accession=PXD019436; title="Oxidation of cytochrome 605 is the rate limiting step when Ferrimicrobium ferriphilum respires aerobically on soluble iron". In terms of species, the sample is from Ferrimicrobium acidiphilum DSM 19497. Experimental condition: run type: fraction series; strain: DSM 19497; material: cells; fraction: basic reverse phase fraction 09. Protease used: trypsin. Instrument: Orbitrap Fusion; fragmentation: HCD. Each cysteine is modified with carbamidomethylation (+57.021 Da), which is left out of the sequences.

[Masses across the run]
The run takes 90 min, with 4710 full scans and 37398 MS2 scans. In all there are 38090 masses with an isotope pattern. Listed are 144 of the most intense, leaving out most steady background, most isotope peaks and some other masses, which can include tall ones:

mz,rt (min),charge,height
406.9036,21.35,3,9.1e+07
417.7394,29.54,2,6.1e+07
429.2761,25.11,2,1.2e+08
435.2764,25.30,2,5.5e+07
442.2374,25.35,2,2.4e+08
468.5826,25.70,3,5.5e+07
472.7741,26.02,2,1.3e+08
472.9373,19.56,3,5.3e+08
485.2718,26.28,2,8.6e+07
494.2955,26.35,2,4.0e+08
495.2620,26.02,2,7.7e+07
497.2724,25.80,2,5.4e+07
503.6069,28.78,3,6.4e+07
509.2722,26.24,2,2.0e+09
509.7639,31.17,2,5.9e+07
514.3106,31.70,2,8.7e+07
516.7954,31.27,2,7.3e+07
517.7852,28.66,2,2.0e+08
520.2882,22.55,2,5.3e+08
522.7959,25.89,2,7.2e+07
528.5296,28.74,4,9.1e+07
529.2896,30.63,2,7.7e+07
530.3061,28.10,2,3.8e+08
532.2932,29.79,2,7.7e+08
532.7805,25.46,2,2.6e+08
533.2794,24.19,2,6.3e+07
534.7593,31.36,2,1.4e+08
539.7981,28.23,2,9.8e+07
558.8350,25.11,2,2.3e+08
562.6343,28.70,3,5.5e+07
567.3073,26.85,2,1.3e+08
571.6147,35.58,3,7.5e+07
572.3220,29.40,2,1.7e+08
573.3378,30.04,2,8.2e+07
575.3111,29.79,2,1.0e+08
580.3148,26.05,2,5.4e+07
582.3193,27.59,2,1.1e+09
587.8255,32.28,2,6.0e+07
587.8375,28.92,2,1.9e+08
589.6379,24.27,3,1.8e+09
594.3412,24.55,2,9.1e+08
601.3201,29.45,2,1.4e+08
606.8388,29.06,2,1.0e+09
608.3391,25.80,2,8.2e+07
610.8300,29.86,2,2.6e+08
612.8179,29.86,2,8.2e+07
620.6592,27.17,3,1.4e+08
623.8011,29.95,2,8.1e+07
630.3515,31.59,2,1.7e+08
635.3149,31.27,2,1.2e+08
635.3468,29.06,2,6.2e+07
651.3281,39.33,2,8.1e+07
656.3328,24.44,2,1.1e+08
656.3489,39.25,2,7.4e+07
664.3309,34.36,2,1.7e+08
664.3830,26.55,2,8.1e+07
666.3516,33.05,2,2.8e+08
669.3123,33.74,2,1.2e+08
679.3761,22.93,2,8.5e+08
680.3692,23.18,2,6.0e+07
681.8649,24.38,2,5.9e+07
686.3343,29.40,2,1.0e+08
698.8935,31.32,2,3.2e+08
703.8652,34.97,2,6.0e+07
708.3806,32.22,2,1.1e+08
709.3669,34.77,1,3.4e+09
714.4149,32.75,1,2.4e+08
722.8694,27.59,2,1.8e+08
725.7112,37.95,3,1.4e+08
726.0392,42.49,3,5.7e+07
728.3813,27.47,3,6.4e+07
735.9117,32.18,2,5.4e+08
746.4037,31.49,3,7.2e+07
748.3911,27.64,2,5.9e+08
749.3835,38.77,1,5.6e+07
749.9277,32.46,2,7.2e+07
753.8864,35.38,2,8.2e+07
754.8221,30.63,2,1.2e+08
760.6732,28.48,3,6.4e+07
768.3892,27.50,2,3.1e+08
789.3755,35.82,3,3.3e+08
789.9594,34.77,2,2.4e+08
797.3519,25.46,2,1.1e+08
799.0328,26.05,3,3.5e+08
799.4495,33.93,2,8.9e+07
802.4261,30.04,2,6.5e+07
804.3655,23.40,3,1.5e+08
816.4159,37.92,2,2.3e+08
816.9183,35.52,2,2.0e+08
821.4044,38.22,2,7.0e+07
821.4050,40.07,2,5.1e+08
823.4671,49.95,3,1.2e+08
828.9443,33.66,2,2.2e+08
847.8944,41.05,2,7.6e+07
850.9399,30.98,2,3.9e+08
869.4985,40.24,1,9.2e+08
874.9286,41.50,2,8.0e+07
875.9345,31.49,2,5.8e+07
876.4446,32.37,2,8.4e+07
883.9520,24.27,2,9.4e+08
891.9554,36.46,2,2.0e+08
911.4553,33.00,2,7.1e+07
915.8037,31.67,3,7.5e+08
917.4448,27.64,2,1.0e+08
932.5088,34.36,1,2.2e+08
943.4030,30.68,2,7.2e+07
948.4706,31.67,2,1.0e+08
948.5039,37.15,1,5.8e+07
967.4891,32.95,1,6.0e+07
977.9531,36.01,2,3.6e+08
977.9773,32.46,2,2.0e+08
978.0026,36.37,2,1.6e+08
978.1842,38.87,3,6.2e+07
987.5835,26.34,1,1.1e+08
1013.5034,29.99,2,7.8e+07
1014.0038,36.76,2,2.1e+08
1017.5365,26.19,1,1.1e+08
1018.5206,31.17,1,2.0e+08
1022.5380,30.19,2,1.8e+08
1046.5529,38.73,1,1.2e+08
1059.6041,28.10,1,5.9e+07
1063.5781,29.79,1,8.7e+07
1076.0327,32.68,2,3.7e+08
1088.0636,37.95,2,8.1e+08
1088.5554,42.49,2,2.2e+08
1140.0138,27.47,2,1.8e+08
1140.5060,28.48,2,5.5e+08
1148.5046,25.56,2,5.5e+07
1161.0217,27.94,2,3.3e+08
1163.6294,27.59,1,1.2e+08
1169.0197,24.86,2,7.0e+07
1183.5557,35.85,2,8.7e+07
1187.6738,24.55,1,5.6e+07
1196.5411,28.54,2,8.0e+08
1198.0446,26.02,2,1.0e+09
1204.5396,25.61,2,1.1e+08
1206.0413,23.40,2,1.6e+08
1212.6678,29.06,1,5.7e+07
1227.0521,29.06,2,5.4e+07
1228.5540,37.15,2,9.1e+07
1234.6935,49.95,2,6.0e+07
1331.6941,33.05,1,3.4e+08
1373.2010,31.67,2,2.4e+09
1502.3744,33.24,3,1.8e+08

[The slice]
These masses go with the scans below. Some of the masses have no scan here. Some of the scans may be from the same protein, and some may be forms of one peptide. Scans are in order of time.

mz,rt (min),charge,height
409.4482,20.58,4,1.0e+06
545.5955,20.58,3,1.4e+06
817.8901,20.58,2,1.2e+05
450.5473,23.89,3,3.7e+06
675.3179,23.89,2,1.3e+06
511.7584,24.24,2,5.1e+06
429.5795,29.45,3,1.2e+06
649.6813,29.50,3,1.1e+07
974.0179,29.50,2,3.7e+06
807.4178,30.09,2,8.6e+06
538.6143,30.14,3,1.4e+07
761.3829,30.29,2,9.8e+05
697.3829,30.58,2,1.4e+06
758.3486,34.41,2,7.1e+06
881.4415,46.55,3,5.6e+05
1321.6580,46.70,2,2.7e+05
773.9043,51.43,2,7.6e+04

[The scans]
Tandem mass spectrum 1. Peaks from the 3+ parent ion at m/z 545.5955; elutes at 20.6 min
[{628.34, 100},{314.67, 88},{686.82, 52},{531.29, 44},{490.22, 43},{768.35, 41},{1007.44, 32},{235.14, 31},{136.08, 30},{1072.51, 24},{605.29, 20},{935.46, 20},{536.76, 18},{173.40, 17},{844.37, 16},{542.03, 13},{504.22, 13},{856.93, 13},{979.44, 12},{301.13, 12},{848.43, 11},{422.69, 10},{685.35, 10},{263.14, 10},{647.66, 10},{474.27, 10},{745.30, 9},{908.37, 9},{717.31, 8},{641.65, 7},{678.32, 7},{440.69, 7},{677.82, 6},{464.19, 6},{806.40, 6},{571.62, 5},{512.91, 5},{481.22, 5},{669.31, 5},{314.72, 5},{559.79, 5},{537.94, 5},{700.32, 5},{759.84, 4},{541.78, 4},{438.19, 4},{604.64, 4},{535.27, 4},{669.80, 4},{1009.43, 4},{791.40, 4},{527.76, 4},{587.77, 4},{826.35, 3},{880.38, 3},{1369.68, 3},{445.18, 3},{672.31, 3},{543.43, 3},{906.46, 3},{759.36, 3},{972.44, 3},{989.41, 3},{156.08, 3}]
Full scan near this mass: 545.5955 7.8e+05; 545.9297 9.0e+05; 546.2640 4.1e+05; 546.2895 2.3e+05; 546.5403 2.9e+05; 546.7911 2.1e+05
Assignments: 474.27 [y4] | 531.29 [y5 +G] | 628.34 [y6 +P] | 314.67 [y6^2] | 791.40 [y7 +Y] | 848.43 [y8 +G] | 935.46 [y9 +S] | 1072.51 [y10 +H] | 536.76 [y10^2] | 605.29 [y11^2 +H] | 686.82 [y12^2 +Y] | 768.35 [y13^2 +Y] | 263.14 [b2 +VY] | 700.32 [b5 +YHH] | 844.37 [b7 +SG] | 422.69 [b7^2] | 1007.44 [b8 +Y] | 504.22 [b8^2] | 527.76 [y10-18^2] | 677.82 [y12-18^2] | 678.32 [y12-17^2] | 759.36 [y13-18^2] | 759.84 [y13-17^2] | 235.14 [a2] | 979.44 [a8] | 301.13 [internal YH] | 438.19 [internal YHH] | 464.19 [internal YYH] | 136.08 [immonium Y]
First choice: VYYHHSGYPGGLRE (high)
Protein: Large ribosomal subunit protein uL13 (rplM, A0A0D8FX70)

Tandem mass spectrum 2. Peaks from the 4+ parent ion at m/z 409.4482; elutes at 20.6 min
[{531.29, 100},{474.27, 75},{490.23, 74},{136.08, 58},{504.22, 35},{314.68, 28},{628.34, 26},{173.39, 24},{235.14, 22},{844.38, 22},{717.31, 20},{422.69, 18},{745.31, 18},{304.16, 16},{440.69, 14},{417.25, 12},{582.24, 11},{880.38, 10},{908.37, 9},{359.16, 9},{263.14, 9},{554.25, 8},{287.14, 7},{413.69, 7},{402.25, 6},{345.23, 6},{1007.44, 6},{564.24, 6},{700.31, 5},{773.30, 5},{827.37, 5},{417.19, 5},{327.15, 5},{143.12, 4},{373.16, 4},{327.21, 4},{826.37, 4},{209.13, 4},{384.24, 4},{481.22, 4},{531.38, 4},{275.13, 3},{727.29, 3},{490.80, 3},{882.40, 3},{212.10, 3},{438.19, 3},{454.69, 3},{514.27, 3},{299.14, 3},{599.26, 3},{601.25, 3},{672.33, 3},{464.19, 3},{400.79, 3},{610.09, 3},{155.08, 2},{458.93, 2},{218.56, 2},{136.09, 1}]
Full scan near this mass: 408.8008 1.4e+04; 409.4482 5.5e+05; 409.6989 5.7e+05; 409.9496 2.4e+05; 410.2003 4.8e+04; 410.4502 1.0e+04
The same neutral mass as scan 1, in a different charge state and at about the same time. The peaks in common include scan 1's b7, b7^2, b8, b8^2, y4, y5, y6 and y6^2.
Assignments: 304.16 [y2 +RE] | 417.25 [y3 +L] | 209.13 [y3^2] | 474.27 [y4 +G] | 531.29 [y5 +G] | 628.34 [y6 +P] | 314.68 [y6^2] | 263.14 [b2 +VY] | 844.38 [b7] | 422.69 [b7^2] | 1007.44 [b8 +Y] | 504.22 [b8^2] | 287.14 [y2-17] | 826.37 [b7-18] | 413.69 [b7-18^2] | 235.14 [a2] | 155.08 [internal PG] | 212.10 [internal PGG] | 275.13 [internal HH] | 327.21 [internal GLR] | 384.24 [internal GGLR] | 464.19 [internal YYH] | 136.08 [immonium Y]
First choice: VYYHHSGYPGGLRE (high)
Protein: Large ribosomal subunit protein uL13 (rplM, A0A0D8FX70)

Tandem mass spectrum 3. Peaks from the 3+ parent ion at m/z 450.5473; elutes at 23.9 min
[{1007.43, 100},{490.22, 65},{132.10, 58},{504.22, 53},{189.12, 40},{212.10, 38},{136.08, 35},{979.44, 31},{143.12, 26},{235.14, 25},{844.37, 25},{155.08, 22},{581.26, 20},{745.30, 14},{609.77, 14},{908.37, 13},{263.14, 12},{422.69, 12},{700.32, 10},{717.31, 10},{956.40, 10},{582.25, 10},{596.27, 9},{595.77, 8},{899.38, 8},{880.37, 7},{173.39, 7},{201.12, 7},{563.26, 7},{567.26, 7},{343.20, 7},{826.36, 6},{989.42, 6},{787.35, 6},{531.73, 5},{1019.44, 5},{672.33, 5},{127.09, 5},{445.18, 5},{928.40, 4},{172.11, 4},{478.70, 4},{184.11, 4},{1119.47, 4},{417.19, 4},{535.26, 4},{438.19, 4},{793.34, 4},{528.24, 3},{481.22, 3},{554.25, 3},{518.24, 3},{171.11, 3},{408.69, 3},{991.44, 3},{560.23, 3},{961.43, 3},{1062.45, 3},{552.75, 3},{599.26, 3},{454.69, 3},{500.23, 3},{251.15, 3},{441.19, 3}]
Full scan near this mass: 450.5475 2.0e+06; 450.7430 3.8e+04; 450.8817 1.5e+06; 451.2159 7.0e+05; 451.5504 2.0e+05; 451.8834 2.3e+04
Relative to scan 2, the neutral mass is about 285.14 Da lighter. Recurring here: that scan's b2, b7, b7^2, b8 and b8^2. Shifted by that mass: scan 2's y3 to 132.10 (y1 here), y4 to 189.12 (y2 here), y6 to 343.20 (y4 here).
Assignments: 132.10 [y1 +L] | 189.12 [y2 +G] | 343.20 [y4 +PG] | 263.14 [b2 +VY] | 563.26 [b4 +YH] | 700.32 [b5 +H] | 787.35 [b6 +S] | 844.37 [b7 +G] | 422.69 [b7^2] | 1007.43 [b8 +Y] | 504.22 [b8^2] | 552.75 [b9^2 +P] | 581.26 [b10^2 +G] | 609.77 [b11^2 +G] | 171.11 [y2-18] | 826.36 [b7-18] | 989.42 [b8-18] | 235.14 [a2] | 535.26 [a4] | 672.33 [a5] | 979.44 [a8] | 127.09 [internal PG-28] | 155.08 [internal PG] | 212.10 [internal PGG] | 438.19 [internal YHH] | 445.18 [internal HSGY] | 136.08 [immonium Y]
First choice: VYYHHSGYPGGL (high)
Protein: Large ribosomal subunit protein uL13 (rplM, A0A0D8FX70)

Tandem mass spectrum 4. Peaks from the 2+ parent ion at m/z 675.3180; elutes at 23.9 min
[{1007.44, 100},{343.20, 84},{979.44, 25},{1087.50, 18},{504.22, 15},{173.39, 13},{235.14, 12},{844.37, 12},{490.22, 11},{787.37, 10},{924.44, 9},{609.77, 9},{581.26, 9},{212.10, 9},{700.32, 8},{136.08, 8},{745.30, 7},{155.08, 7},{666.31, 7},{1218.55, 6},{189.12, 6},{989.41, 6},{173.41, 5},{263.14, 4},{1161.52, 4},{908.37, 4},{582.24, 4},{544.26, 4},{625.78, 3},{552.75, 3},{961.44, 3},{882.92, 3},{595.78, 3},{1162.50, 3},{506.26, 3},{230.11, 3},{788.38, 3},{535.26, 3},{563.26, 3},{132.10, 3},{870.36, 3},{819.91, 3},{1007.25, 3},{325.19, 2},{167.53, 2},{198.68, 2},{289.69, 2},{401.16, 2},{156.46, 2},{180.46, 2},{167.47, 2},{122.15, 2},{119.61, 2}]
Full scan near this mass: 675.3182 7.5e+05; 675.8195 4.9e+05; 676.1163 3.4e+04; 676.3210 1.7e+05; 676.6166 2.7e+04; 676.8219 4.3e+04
The same neutral mass as scan 3, at another charge and at about the same time. Shared peaks include that scan's b8, b8^2, b9^2, b10^2, b11^2, y1, y2 and y4.
Assignments: 132.10 [y1 +L] | 189.12 [y2 +G] | 343.20 [y4 +PG] | 506.26 [y5 +Y] | 924.44 [y9] | 1087.50 [y10 +Y] | 544.26 [y10^2] | 625.78 [y11^2 +Y] | 263.14 [b2 +VY] | 563.26 [b4 +YH] | 700.32 [b5 +H] | 787.37 [b6 +S] | 844.37 [b7 +G] | 1007.44 [b8 +Y] | 504.22 [b8^2] | 552.75 [b9^2 +P] | 1161.52 [b10 +G] | 581.26 [b10^2] | 1218.55 [b11 +G] | 609.77 [b11^2] | 325.19 [y4-18] | 989.41 [b8-18] | 235.14 [a2] | 979.44 [a8] | 666.31 [p-18^2] | 155.08 [internal PG] | 212.10 [internal PGG] | 136.08 [immonium Y]
First choice: VYYHHSGYPGGL (high)
Protein: Large ribosomal subunit protein uL13 (rplM, A0A0D8FX70)

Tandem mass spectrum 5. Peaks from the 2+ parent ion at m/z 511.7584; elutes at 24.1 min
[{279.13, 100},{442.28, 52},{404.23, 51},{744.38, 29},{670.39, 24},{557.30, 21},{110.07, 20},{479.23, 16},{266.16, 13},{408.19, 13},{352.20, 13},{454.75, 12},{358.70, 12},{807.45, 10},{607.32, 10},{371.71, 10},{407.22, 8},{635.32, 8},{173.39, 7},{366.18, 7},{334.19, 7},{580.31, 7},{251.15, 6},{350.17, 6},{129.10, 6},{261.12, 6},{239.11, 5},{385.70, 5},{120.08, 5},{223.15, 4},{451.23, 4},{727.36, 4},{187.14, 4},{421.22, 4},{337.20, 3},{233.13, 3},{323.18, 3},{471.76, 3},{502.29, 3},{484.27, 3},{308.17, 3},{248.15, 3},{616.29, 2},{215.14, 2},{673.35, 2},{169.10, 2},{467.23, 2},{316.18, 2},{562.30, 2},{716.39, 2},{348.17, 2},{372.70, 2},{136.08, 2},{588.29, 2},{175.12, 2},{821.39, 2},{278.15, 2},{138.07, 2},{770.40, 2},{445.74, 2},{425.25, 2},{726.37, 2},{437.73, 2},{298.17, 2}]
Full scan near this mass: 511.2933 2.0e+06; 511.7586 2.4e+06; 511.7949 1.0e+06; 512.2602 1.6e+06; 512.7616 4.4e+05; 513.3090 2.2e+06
Assignments: 279.13 [y2 +PY] | 350.17 [y3 +A] | 266.16 [b2 +HK] | 673.35 [b5 +PYF] | 744.38 [b6 +A] | 372.70 [b6^2] | 421.22 [b7^2 +P] | 261.12 [y2-18] | 479.23 [y4-18] | 248.15 [b2-18] | 726.37 [b6-18] | 727.36 [b6-17] | 716.39 [a6] | 408.19 [internal PYF] | 110.07 [immonium H] | 120.08 [immonium F] | 136.08 [immonium Y]
First choice: HKPYFAPY (fairly high)
Protein: Large ribosomal subunit protein uL13 (rplM, A0A0D8FX70)

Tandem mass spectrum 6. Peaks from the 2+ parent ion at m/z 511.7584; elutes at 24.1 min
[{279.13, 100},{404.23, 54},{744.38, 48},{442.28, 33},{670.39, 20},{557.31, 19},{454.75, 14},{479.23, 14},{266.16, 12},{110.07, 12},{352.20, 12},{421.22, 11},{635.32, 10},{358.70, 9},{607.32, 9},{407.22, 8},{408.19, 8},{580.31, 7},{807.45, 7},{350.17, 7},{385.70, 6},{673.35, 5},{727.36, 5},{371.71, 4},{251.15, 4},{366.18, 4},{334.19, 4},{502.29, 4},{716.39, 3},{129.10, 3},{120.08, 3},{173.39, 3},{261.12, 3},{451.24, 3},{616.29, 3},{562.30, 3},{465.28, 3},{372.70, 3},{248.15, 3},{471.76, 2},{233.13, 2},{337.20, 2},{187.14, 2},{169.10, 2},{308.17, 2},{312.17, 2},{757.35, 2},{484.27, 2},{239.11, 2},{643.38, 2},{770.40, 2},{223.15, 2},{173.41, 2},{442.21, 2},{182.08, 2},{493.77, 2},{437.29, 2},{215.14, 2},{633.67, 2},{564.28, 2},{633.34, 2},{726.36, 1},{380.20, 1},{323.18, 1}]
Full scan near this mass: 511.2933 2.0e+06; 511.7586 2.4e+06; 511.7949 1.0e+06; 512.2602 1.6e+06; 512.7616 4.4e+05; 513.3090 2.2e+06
The same precursor as scan 5 and at about the same time. Recurring here: that scan's b2, b5, b6, b6^2, b7^2, y2 and y3.
Assignments: 182.08 [y1 +Y] | 279.13 [y2 +P] | 350.17 [y3 +A] | 757.35 [y6 +PYF] | 266.16 [b2 +HK] | 673.35 [b5 +PYF] | 744.38 [b6 +A] | 372.70 [b6^2] | 421.22 [b7^2 +P] | 261.12 [y2-18] | 479.23 [y4-18] | 248.15 [b2-18] | 727.36 [b6-17] | 716.39 [a6] | 169.10 [internal AP] | 408.19 [internal PYF] | 110.07 [immonium H] | 120.08 [immonium F]
First choice: HKPYFAPY (fairly high)
Protein: Large ribosomal subunit protein uL13 (rplM, A0A0D8FX70)

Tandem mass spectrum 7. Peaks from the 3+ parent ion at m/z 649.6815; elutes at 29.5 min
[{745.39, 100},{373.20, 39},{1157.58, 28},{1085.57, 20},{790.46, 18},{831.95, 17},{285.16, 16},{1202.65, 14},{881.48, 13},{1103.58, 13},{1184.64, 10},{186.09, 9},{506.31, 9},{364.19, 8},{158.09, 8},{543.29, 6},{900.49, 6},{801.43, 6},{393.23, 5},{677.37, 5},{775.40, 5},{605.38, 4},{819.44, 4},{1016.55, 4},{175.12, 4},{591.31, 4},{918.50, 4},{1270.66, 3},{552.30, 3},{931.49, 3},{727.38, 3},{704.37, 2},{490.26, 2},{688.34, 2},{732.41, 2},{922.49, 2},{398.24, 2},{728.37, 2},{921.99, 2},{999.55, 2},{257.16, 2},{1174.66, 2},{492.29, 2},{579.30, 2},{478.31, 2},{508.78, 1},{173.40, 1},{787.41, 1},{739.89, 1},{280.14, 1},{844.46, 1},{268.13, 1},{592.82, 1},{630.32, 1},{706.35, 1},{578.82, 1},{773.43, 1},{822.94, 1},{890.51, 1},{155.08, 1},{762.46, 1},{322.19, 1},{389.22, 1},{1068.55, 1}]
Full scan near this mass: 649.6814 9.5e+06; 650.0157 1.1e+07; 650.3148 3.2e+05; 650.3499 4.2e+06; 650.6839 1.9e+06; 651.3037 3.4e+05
Assignments: 175.12 [y1 +R] | 389.22 [y3 +VD] | 490.26 [y4 +T] | 591.31 [y5 +T] | 745.39 [y7 +PG] | 373.20 [y7^2] | 844.46 [y8 +V] | 931.49 [y9 +S] | 1157.58 [y11 +PE] | 1270.66 [y12 +L] | 704.37 [y13^2 +H] | 739.89 [y14^2 +A] | 775.40 [y15^2 +A] | 831.95 [y16^2 +L] | 881.48 [y17^2 +V] | 186.09 [b2 +NA] | 285.16 [b3 +V] | 398.24 [b4 +L] | 677.37 [b7 +AAH] | 790.46 [b8 +L] | 1016.55 [b10 +PE] | 508.78 [b10^2] | 1103.58 [b11 +S] | 552.30 [b11^2] | 1202.65 [b12 +V] | 630.32 [y6-18] | 727.38 [y7-18] | 728.37 [y7-17] | 364.19 [y7-18^2] | 822.94 [y16-18^2] | 268.13 [b3-17] | 773.43 [b8-17] | 1085.57 [b11-18] | 543.29 [b11-18^2] | 1184.64 [b12-18] | 592.82 [b12-18^2] | 158.09 [a2] | 257.16 [a3] | 762.46 [a8] | 1174.66 [a12] | 155.08 [internal PG] | 280.14 [internal AAH] | 322.19 [internal AHL] | 393.23 [internal LAAH]
First choice: NAVLAAHLPESVPGTTVDR (high)
Protein: Beta-ketoadipyl-CoA thiolase (pcaF1, A0A0D8FWB8)

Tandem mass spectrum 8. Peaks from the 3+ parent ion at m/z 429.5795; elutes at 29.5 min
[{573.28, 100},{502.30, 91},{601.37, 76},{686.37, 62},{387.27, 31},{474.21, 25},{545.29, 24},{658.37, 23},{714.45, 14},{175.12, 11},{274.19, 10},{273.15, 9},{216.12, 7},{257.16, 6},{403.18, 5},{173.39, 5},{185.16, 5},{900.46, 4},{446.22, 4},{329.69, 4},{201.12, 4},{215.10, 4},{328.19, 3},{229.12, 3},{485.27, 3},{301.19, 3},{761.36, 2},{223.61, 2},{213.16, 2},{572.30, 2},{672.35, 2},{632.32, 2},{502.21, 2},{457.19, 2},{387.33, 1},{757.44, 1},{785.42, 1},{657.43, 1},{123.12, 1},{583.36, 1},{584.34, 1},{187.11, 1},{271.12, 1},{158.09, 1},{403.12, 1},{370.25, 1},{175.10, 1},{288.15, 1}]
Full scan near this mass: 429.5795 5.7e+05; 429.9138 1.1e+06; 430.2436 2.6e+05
Assignments: 175.12 [y1 +R] | 274.19 [y2 +V] | 387.27 [y3 +I] | 502.30 [y4 +D] | 601.37 [y5 +V] | 301.19 [y5^2] | 714.45 [y6 +I] | 288.15 [b2 +MR] | 403.18 [b3 +D] | 474.21 [b4 +A] | 573.28 [b5 +V] | 686.37 [b6 +I] | 900.46 [b8 +VD] | 158.09 [y1-17] | 257.16 [y2-17] | 370.25 [y3-17] | 485.27 [y4-17] | 583.36 [y5-18] | 584.34 [y5-17] | 271.12 [b2-17] | 457.19 [b4-17] | 446.22 [a4] | 545.29 [a5] | 658.37 [a6] | 185.16 [internal VI-28] | 187.11 [internal VD-28] | 201.12 [internal DI-28] | 213.16 [internal VI] | 215.10 [internal VD] | 229.12 [internal DI] | 328.19 [internal IVD]
First choice: MRDAVIVDIVR (high)
Protein: Beta-ketoadipyl-CoA thiolase (pcaF1, A0A0D8FWB8)

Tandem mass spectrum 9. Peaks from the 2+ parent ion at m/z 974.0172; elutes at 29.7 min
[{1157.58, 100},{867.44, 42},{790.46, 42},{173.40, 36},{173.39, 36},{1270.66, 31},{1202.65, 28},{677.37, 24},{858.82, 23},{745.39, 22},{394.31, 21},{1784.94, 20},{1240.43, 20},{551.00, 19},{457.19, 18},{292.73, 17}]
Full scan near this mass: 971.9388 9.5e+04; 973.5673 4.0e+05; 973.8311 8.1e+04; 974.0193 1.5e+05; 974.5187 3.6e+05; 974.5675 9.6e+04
Same neutral mass as scan 7, in a different charge state and at about the same time. The peaks in common include that scan's b7, b8, b12, y7, y11 and y12.
Assignments: 745.39 [y7] | 1157.58 [y11] | 1270.66 [y12 +L] | 677.37 [b7] | 790.46 [b8 +L] | 1202.65 [b12]
First choice: NAVLAAHLPESVPGTTVDR (low)
Protein: Beta-ketoadipyl-CoA thiolase (pcaF1, A0A0D8FWB8), if the peptide is right

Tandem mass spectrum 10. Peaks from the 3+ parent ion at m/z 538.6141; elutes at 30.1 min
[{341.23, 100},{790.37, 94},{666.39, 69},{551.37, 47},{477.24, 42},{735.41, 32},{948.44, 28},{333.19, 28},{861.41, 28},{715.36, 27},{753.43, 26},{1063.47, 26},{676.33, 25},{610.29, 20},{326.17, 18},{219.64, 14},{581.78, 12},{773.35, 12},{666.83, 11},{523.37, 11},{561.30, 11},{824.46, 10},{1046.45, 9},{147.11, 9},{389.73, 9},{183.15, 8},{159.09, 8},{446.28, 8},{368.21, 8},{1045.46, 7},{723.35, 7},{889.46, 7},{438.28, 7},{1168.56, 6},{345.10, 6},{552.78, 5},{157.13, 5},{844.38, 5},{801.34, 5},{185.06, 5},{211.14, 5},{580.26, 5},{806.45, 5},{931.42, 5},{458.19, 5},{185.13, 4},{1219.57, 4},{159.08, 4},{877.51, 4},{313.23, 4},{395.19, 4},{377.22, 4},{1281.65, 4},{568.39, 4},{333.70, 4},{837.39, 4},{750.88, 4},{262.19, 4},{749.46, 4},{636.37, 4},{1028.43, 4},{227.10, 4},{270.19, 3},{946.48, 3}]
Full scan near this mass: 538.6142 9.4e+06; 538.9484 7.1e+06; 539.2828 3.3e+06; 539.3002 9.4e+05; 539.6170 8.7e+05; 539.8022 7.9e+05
Assignments: 147.11 [y1 +K] | 333.19 [y2 +W] | 446.28 [y3 +I] | 561.30 [y4 +D] | 676.33 [y5 +D] | 790.37 [y6 +N] | 861.41 [y7 +A] | 948.44 [y8 +S] | 1063.47 [y9 +D] | 270.19 [b2 +RI] | 341.23 [b3 +A] | 438.28 [b4 +P] | 219.64 [b4^2] | 551.37 [b5 +L] | 666.39 [b6 +D] | 333.70 [b6^2] | 753.43 [b7 +S] | 377.22 [b7^2] | 824.46 [b8 +A] | 1168.56 [b11 +NDD] | 1281.65 [b12 +I] | 773.35 [y6-17] | 844.38 [y7-17] | 931.42 [y8-17] | 1045.46 [y9-18] | 1046.45 [y9-17] | 735.41 [b7-18] | 368.21 [b7-18^2] | 806.45 [b8-18] | 313.23 [a3] | 523.37 [a5] | 157.13 [internal IA-28] | 159.08 [internal SA] | 183.15 [internal PL-28] | 185.13 [internal IA] | 211.14 [internal PL] | 326.17 [internal PLD] | 345.10 [internal NDD] | 458.19 [internal NDDI] | 159.09 [immonium W]
First choice: RIAPLDSANDDIWK (high)
Protein: T4-like virus tail tube protein gp19 (FEAC_09130, A0A0D8FVS7)

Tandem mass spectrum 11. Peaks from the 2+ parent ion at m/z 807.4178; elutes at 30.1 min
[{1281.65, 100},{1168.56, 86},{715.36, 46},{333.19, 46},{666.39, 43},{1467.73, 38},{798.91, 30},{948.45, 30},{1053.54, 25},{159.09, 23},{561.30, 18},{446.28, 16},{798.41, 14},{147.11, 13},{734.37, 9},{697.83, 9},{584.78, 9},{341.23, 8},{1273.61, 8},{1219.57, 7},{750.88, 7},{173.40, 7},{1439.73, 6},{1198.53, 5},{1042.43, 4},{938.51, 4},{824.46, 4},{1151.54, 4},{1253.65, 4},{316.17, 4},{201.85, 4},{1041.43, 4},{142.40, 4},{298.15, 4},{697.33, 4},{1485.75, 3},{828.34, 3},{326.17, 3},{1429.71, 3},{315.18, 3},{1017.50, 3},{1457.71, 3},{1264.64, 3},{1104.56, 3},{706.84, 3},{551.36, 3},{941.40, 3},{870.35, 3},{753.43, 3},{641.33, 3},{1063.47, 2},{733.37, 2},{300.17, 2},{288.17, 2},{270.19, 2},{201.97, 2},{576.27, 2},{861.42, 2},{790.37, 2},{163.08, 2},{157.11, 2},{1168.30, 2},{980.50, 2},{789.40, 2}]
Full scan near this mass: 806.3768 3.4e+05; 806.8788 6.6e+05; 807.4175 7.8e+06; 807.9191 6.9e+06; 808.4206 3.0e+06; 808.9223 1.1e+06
The same neutral mass as scan 10, in a different charge state and at about the same time. Shared peaks include that scan's y1, y2, y3, y4, y6, y7, y8 and y9.
Assignments: 147.11 [y1 +K] | 333.19 [y2 +W] | 446.28 [y3 +I] | 561.30 [y4 +D] | 790.37 [y6 +ND] | 861.42 [y7 +A] | 948.45 [y8 +S] | 1063.47 [y9 +D] | 1273.61 [y11 +PL] | 270.19 [b2 +RI] | 341.23 [b3 +A] | 551.36 [b5 +PL] | 666.39 [b6 +D] | 753.43 [b7 +S] | 824.46 [b8 +A] | 938.51 [b9 +N] | 1053.54 [b10 +D] | 1168.56 [b11 +D] | 584.78 [b11^2] | 1281.65 [b12 +I] | 641.33 [b12^2] | 1467.73 [b13 +W] | 734.37 [b13^2] | 315.18 [y2-18] | 316.17 [y2-17] | 1439.73 [y13-18] | 1151.54 [b11-17] | 576.27 [b11-17^2] | 1253.65 [a12] | 798.41 [p-18^2] | 798.91 [p-17^2] | 300.17 [internal IW] | 326.17 [internal PLD] | 159.09 [immonium W]
First choice: RIAPLDSANDDIWK (high)
Protein: T4-like virus tail tube protein gp19 (FEAC_09130, A0A0D8FVS7)

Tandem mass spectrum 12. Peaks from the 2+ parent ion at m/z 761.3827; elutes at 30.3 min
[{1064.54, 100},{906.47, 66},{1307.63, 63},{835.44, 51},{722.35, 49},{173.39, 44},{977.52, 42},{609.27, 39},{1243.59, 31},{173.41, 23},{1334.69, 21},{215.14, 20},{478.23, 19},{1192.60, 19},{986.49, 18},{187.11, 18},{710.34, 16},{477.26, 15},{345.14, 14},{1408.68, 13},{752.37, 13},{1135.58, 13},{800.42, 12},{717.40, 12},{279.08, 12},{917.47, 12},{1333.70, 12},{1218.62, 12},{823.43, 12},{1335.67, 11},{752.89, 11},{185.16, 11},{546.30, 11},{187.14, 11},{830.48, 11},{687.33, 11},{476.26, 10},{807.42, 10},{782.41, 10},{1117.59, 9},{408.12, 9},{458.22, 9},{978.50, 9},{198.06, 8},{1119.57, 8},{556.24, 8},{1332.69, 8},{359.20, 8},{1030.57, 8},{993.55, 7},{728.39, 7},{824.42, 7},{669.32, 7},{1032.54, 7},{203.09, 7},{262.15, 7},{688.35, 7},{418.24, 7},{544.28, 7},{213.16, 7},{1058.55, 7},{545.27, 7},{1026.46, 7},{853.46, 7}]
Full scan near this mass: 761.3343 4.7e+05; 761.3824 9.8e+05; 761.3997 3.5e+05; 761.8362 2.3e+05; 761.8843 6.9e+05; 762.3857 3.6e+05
Assignments: 478.23 [y4] | 609.27 [y5 +M] | 722.35 [y6 +I] | 835.44 [y7 +L] | 906.47 [y8 +A] | 977.52 [y9 +A] | 1064.54 [y10 +S] | 1135.58 [y11 +A] | 1192.60 [y12 +G] | 1307.63 [y13 +D] | 1408.68 [y14 +T] | 215.14 [b2 +IT] | 458.22 [b5 +DGA] | 687.33 [b8 +SAA] | 800.42 [b9 +L] | 1218.62 [b13] | 669.32 [b8-18] | 782.41 [b9-18] | 187.14 [a2] | 752.37 [p-18^2] | 345.14 [internal TDGA]
First choice: ITDGASAALIMSSER (high)
Protein: Beta-ketoadipyl-CoA thiolase (pcaF1, A0A0D8FWB8)

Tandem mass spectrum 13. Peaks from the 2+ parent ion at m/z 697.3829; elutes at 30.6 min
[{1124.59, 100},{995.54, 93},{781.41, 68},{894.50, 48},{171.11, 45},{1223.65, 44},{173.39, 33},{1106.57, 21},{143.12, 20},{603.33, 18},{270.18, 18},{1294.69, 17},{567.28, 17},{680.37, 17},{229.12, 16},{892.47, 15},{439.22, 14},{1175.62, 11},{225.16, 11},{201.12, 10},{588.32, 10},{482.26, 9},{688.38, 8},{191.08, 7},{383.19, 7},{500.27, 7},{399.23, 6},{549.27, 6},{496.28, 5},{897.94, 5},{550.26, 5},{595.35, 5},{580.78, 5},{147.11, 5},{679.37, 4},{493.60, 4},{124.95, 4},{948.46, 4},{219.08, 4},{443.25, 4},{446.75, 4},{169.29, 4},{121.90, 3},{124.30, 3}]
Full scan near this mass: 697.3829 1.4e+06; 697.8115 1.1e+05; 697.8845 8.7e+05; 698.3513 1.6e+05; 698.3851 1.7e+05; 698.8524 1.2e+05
Assignments: 147.11 [y1 +K] | 439.22 [y3 +YE] | 567.28 [y4 +Q] | 680.37 [y5 +L] | 781.41 [y6 +T] | 894.50 [y7 +I] | 995.54 [y8 +T] | 1124.59 [y9 +E] | 1223.65 [y10 +V] | 1294.69 [y11 +A] | 171.11 [b2 +VA] | 270.18 [b3 +V] | 399.23 [b4 +E] | 500.27 [b5 +T] | 549.27 [y4-18] | 1106.57 [y9-18] | 603.33 [y10-18^2] | 482.26 [b5-18] | 595.35 [b6-18] | 143.12 [a2] | 688.38 [p-18^2] | 201.12 [internal VE-28] | 229.12 [internal VE] | 443.25 [internal VETI]
First choice: VAVETITLQYEK (high)
Protein: T4-like virus tail tube protein gp19 (FEAC_09130, A0A0D8FVS7)

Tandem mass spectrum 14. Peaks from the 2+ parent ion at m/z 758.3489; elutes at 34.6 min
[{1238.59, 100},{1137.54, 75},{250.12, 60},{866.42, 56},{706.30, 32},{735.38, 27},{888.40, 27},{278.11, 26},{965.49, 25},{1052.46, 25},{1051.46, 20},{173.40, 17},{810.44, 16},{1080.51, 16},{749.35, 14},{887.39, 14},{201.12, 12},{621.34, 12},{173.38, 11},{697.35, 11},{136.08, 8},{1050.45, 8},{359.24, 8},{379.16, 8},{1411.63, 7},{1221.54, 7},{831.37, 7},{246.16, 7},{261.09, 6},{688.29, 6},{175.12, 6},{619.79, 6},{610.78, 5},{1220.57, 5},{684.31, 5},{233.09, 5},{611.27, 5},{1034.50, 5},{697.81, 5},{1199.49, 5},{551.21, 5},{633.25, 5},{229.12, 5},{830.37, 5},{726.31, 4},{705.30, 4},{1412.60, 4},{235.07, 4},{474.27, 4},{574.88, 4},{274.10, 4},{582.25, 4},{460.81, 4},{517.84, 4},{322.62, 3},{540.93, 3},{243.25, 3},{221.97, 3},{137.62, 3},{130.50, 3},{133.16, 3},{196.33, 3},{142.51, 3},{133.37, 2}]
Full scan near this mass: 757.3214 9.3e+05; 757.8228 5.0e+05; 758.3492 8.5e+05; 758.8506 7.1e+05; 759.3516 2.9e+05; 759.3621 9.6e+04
Assignments: 175.12 [y1 +R] | 246.16 [y2 +A] | 359.24 [y3 +I] | 474.27 [y4 +D] | 621.34 [y5 +F] | 735.38 [y6 +N] | 866.42 [y7 +M] | 965.49 [y8 +V] | 1080.51 [y9 +D] | 1137.54 [y10 +G] | 1238.59 [y11 +T] | 619.79 [y11^2] | 278.11 [b2 +NY] | 379.16 [b3 +T] | 551.21 [b5 +GD] | 1220.57 [y11-18] | 610.78 [y11-18^2] | 261.09 [b2-17] | 633.25 [b6-17] | 250.12 [a2] | 749.35 [p-18^2] | 201.12 [internal DI-28] | 229.12 [internal DI] | 274.10 [internal TGD] | 136.08 [immonium Y]
First choice: NYTGDVMNFDIAR (high)
Protein: PTS-dependent dihydroxyacetone kinase, dihydroxyacetone-binding subunit DhaK (dhaK, A0A0D8FPZ4)

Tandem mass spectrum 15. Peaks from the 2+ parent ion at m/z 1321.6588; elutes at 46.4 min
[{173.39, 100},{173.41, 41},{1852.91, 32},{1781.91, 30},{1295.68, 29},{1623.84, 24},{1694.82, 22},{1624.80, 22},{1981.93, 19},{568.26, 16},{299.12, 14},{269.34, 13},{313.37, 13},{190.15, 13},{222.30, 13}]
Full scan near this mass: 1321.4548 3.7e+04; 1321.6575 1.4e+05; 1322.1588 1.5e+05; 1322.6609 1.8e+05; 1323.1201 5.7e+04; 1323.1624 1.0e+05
Assignments: 568.26 [y4] | 1295.68 [y11] | 1623.84 [y14 +NDV] | 1694.82 [y15 +A] | 1781.91 [y16 +S] | 1852.91 [y17 +A] | 1981.93 [y18 +E]
First choice: IEFASLEASANDVAVETITLQ(+0.98)YEK (fairly high)
Protein: T4-like virus tail tube protein gp19 (FEAC_09130, A0A0D8FVS7)

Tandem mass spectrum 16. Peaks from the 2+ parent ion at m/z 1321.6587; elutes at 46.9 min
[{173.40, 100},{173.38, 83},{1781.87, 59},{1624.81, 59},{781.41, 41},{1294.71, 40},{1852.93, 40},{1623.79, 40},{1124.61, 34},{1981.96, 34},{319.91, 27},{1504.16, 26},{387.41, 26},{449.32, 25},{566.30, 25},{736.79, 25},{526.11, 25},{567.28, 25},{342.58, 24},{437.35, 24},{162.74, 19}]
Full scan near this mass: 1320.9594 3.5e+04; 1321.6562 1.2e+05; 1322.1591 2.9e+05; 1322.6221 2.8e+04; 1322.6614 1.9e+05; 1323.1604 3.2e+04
Against scan 13, the neutral mass is about 1248.55 Da heavier. Recurring here: scan 13's y4, y6 and y11.
Assignments: 567.28 [y4] | 781.41 [y6 +TL] | 1294.71 [y11] | 1623.79 [y14 +N(+0.98)DV] | 1781.87 [y16 +SA] | 1852.93 [y17 +A] | 1981.96 [y18 +E]
First choice: IEFASLEASAN(+0.98)DVAVETITLQYEK (medium)
Protein: T4-like virus tail tube protein gp19 (FEAC_09130, A0A0D8FVS7), if the peptide is right

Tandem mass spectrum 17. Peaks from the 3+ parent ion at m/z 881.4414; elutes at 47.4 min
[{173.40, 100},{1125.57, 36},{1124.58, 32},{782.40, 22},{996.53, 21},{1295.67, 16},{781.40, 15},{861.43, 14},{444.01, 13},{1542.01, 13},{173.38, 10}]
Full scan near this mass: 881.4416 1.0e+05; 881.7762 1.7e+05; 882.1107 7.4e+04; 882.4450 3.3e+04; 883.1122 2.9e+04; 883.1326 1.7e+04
Assignments: 782.40 [y6] | 996.53 [y8 +TI] | 1125.57 [y9 +E] | 1295.67 [y11 +AV] | 861.43 [b8]
First choice: IEFASLEASANDVAVETITLQ(+0.98)YEK (low)
Protein: T4-like virus tail tube protein gp19 (FEAC_09130, A0A0D8FVS7), if the peptide is right

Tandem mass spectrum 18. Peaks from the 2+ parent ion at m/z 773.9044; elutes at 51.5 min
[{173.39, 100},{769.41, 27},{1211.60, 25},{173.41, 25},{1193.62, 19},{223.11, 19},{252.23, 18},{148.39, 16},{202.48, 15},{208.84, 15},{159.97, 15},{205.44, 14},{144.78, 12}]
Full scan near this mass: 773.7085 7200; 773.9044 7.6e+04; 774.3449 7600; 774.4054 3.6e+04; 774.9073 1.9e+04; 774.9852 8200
Assignments: 223.11 [y2 +FG] | 769.41 [b7] | 1211.60 [b11] | 1193.62 [b11-18]
First choice: TTIDPQIIDDVIFG (low)
Protein: Beta-ketoadipyl-CoA thiolase (pcaF1, A0A0D8FWB8), if the peptide is right

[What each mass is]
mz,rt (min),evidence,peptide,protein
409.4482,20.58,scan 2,VYYHHSGYPGGLRE,rplM
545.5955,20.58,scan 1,VYYHHSGYPGGLRE,rplM
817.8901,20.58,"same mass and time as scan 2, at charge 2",VYYHHSGYPGGLRE,rplM
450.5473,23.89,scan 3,VYYHHSGYPGGL,rplM
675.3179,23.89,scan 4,VYYHHSGYPGGL,rplM
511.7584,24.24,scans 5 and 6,HKPYFAPY,rplM
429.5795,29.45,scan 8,MRDAVIVDIVR,pcaF1
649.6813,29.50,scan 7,NAVLAAHLPESVPGTTVDR,pcaF1
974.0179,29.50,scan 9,NAVLAAHLPESVPGTTVDR (uncertain),"pcaF1, if the peptide is right"
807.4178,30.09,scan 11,RIAPLDSANDDIWK,T4-like virus tail tube protein gp19 (A0A0D8FVS7)
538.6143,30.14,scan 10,RIAPLDSANDDIWK,T4-like virus tail tube protein gp19 (A0A0D8FVS7)
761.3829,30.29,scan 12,ITDGASAALIMSSER,pcaF1
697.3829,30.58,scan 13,VAVETITLQYEK,T4-like virus tail tube protein gp19 (A0A0D8FVS7)
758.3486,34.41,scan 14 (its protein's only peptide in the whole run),NYTGDVMNFDIAR,dhaK (rests on one peptide)
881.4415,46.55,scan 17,IEFASLEASANDVAVETITLQ(+0.98)YEK (uncertain),"T4-like virus tail tube protein gp19 (A0A0D8FVS7), if the peptide is right"
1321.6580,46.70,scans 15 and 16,IEFASLEASANDVAVETITLQ(+0.98)YEK,T4-like virus tail tube protein gp19 (A0A0D8FVS7)
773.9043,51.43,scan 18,TTIDPQIIDDVIFG (uncertain),"pcaF1, if the peptide is right"

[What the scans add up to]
- Scans 1, 2, 3, 4, 5 and 6: 3 peptides of Large ribosomal subunit protein uL13 (rplM, A0A0D8FX70). These scans cover residues 40-47 and 73-86 of its 149 residues.
- Scans 7, 8 and 12: 3 peptides of Beta-ketoadipyl-CoA thiolase (pcaF1, A0A0D8FWB8). These scans cover residues 1-11, 69-87 and 248-262 of its 392 residues. Scans 9 and 18 may belong here too.
- Scans 10, 11, 13 and 15: 3 peptides of T4-like virus tail tube protein gp19 (FEAC_09130, A0A0D8FVS7). These scans cover residues 72-85 and 132-155 of its 160 residues. Scans 16 and 17 may belong here too.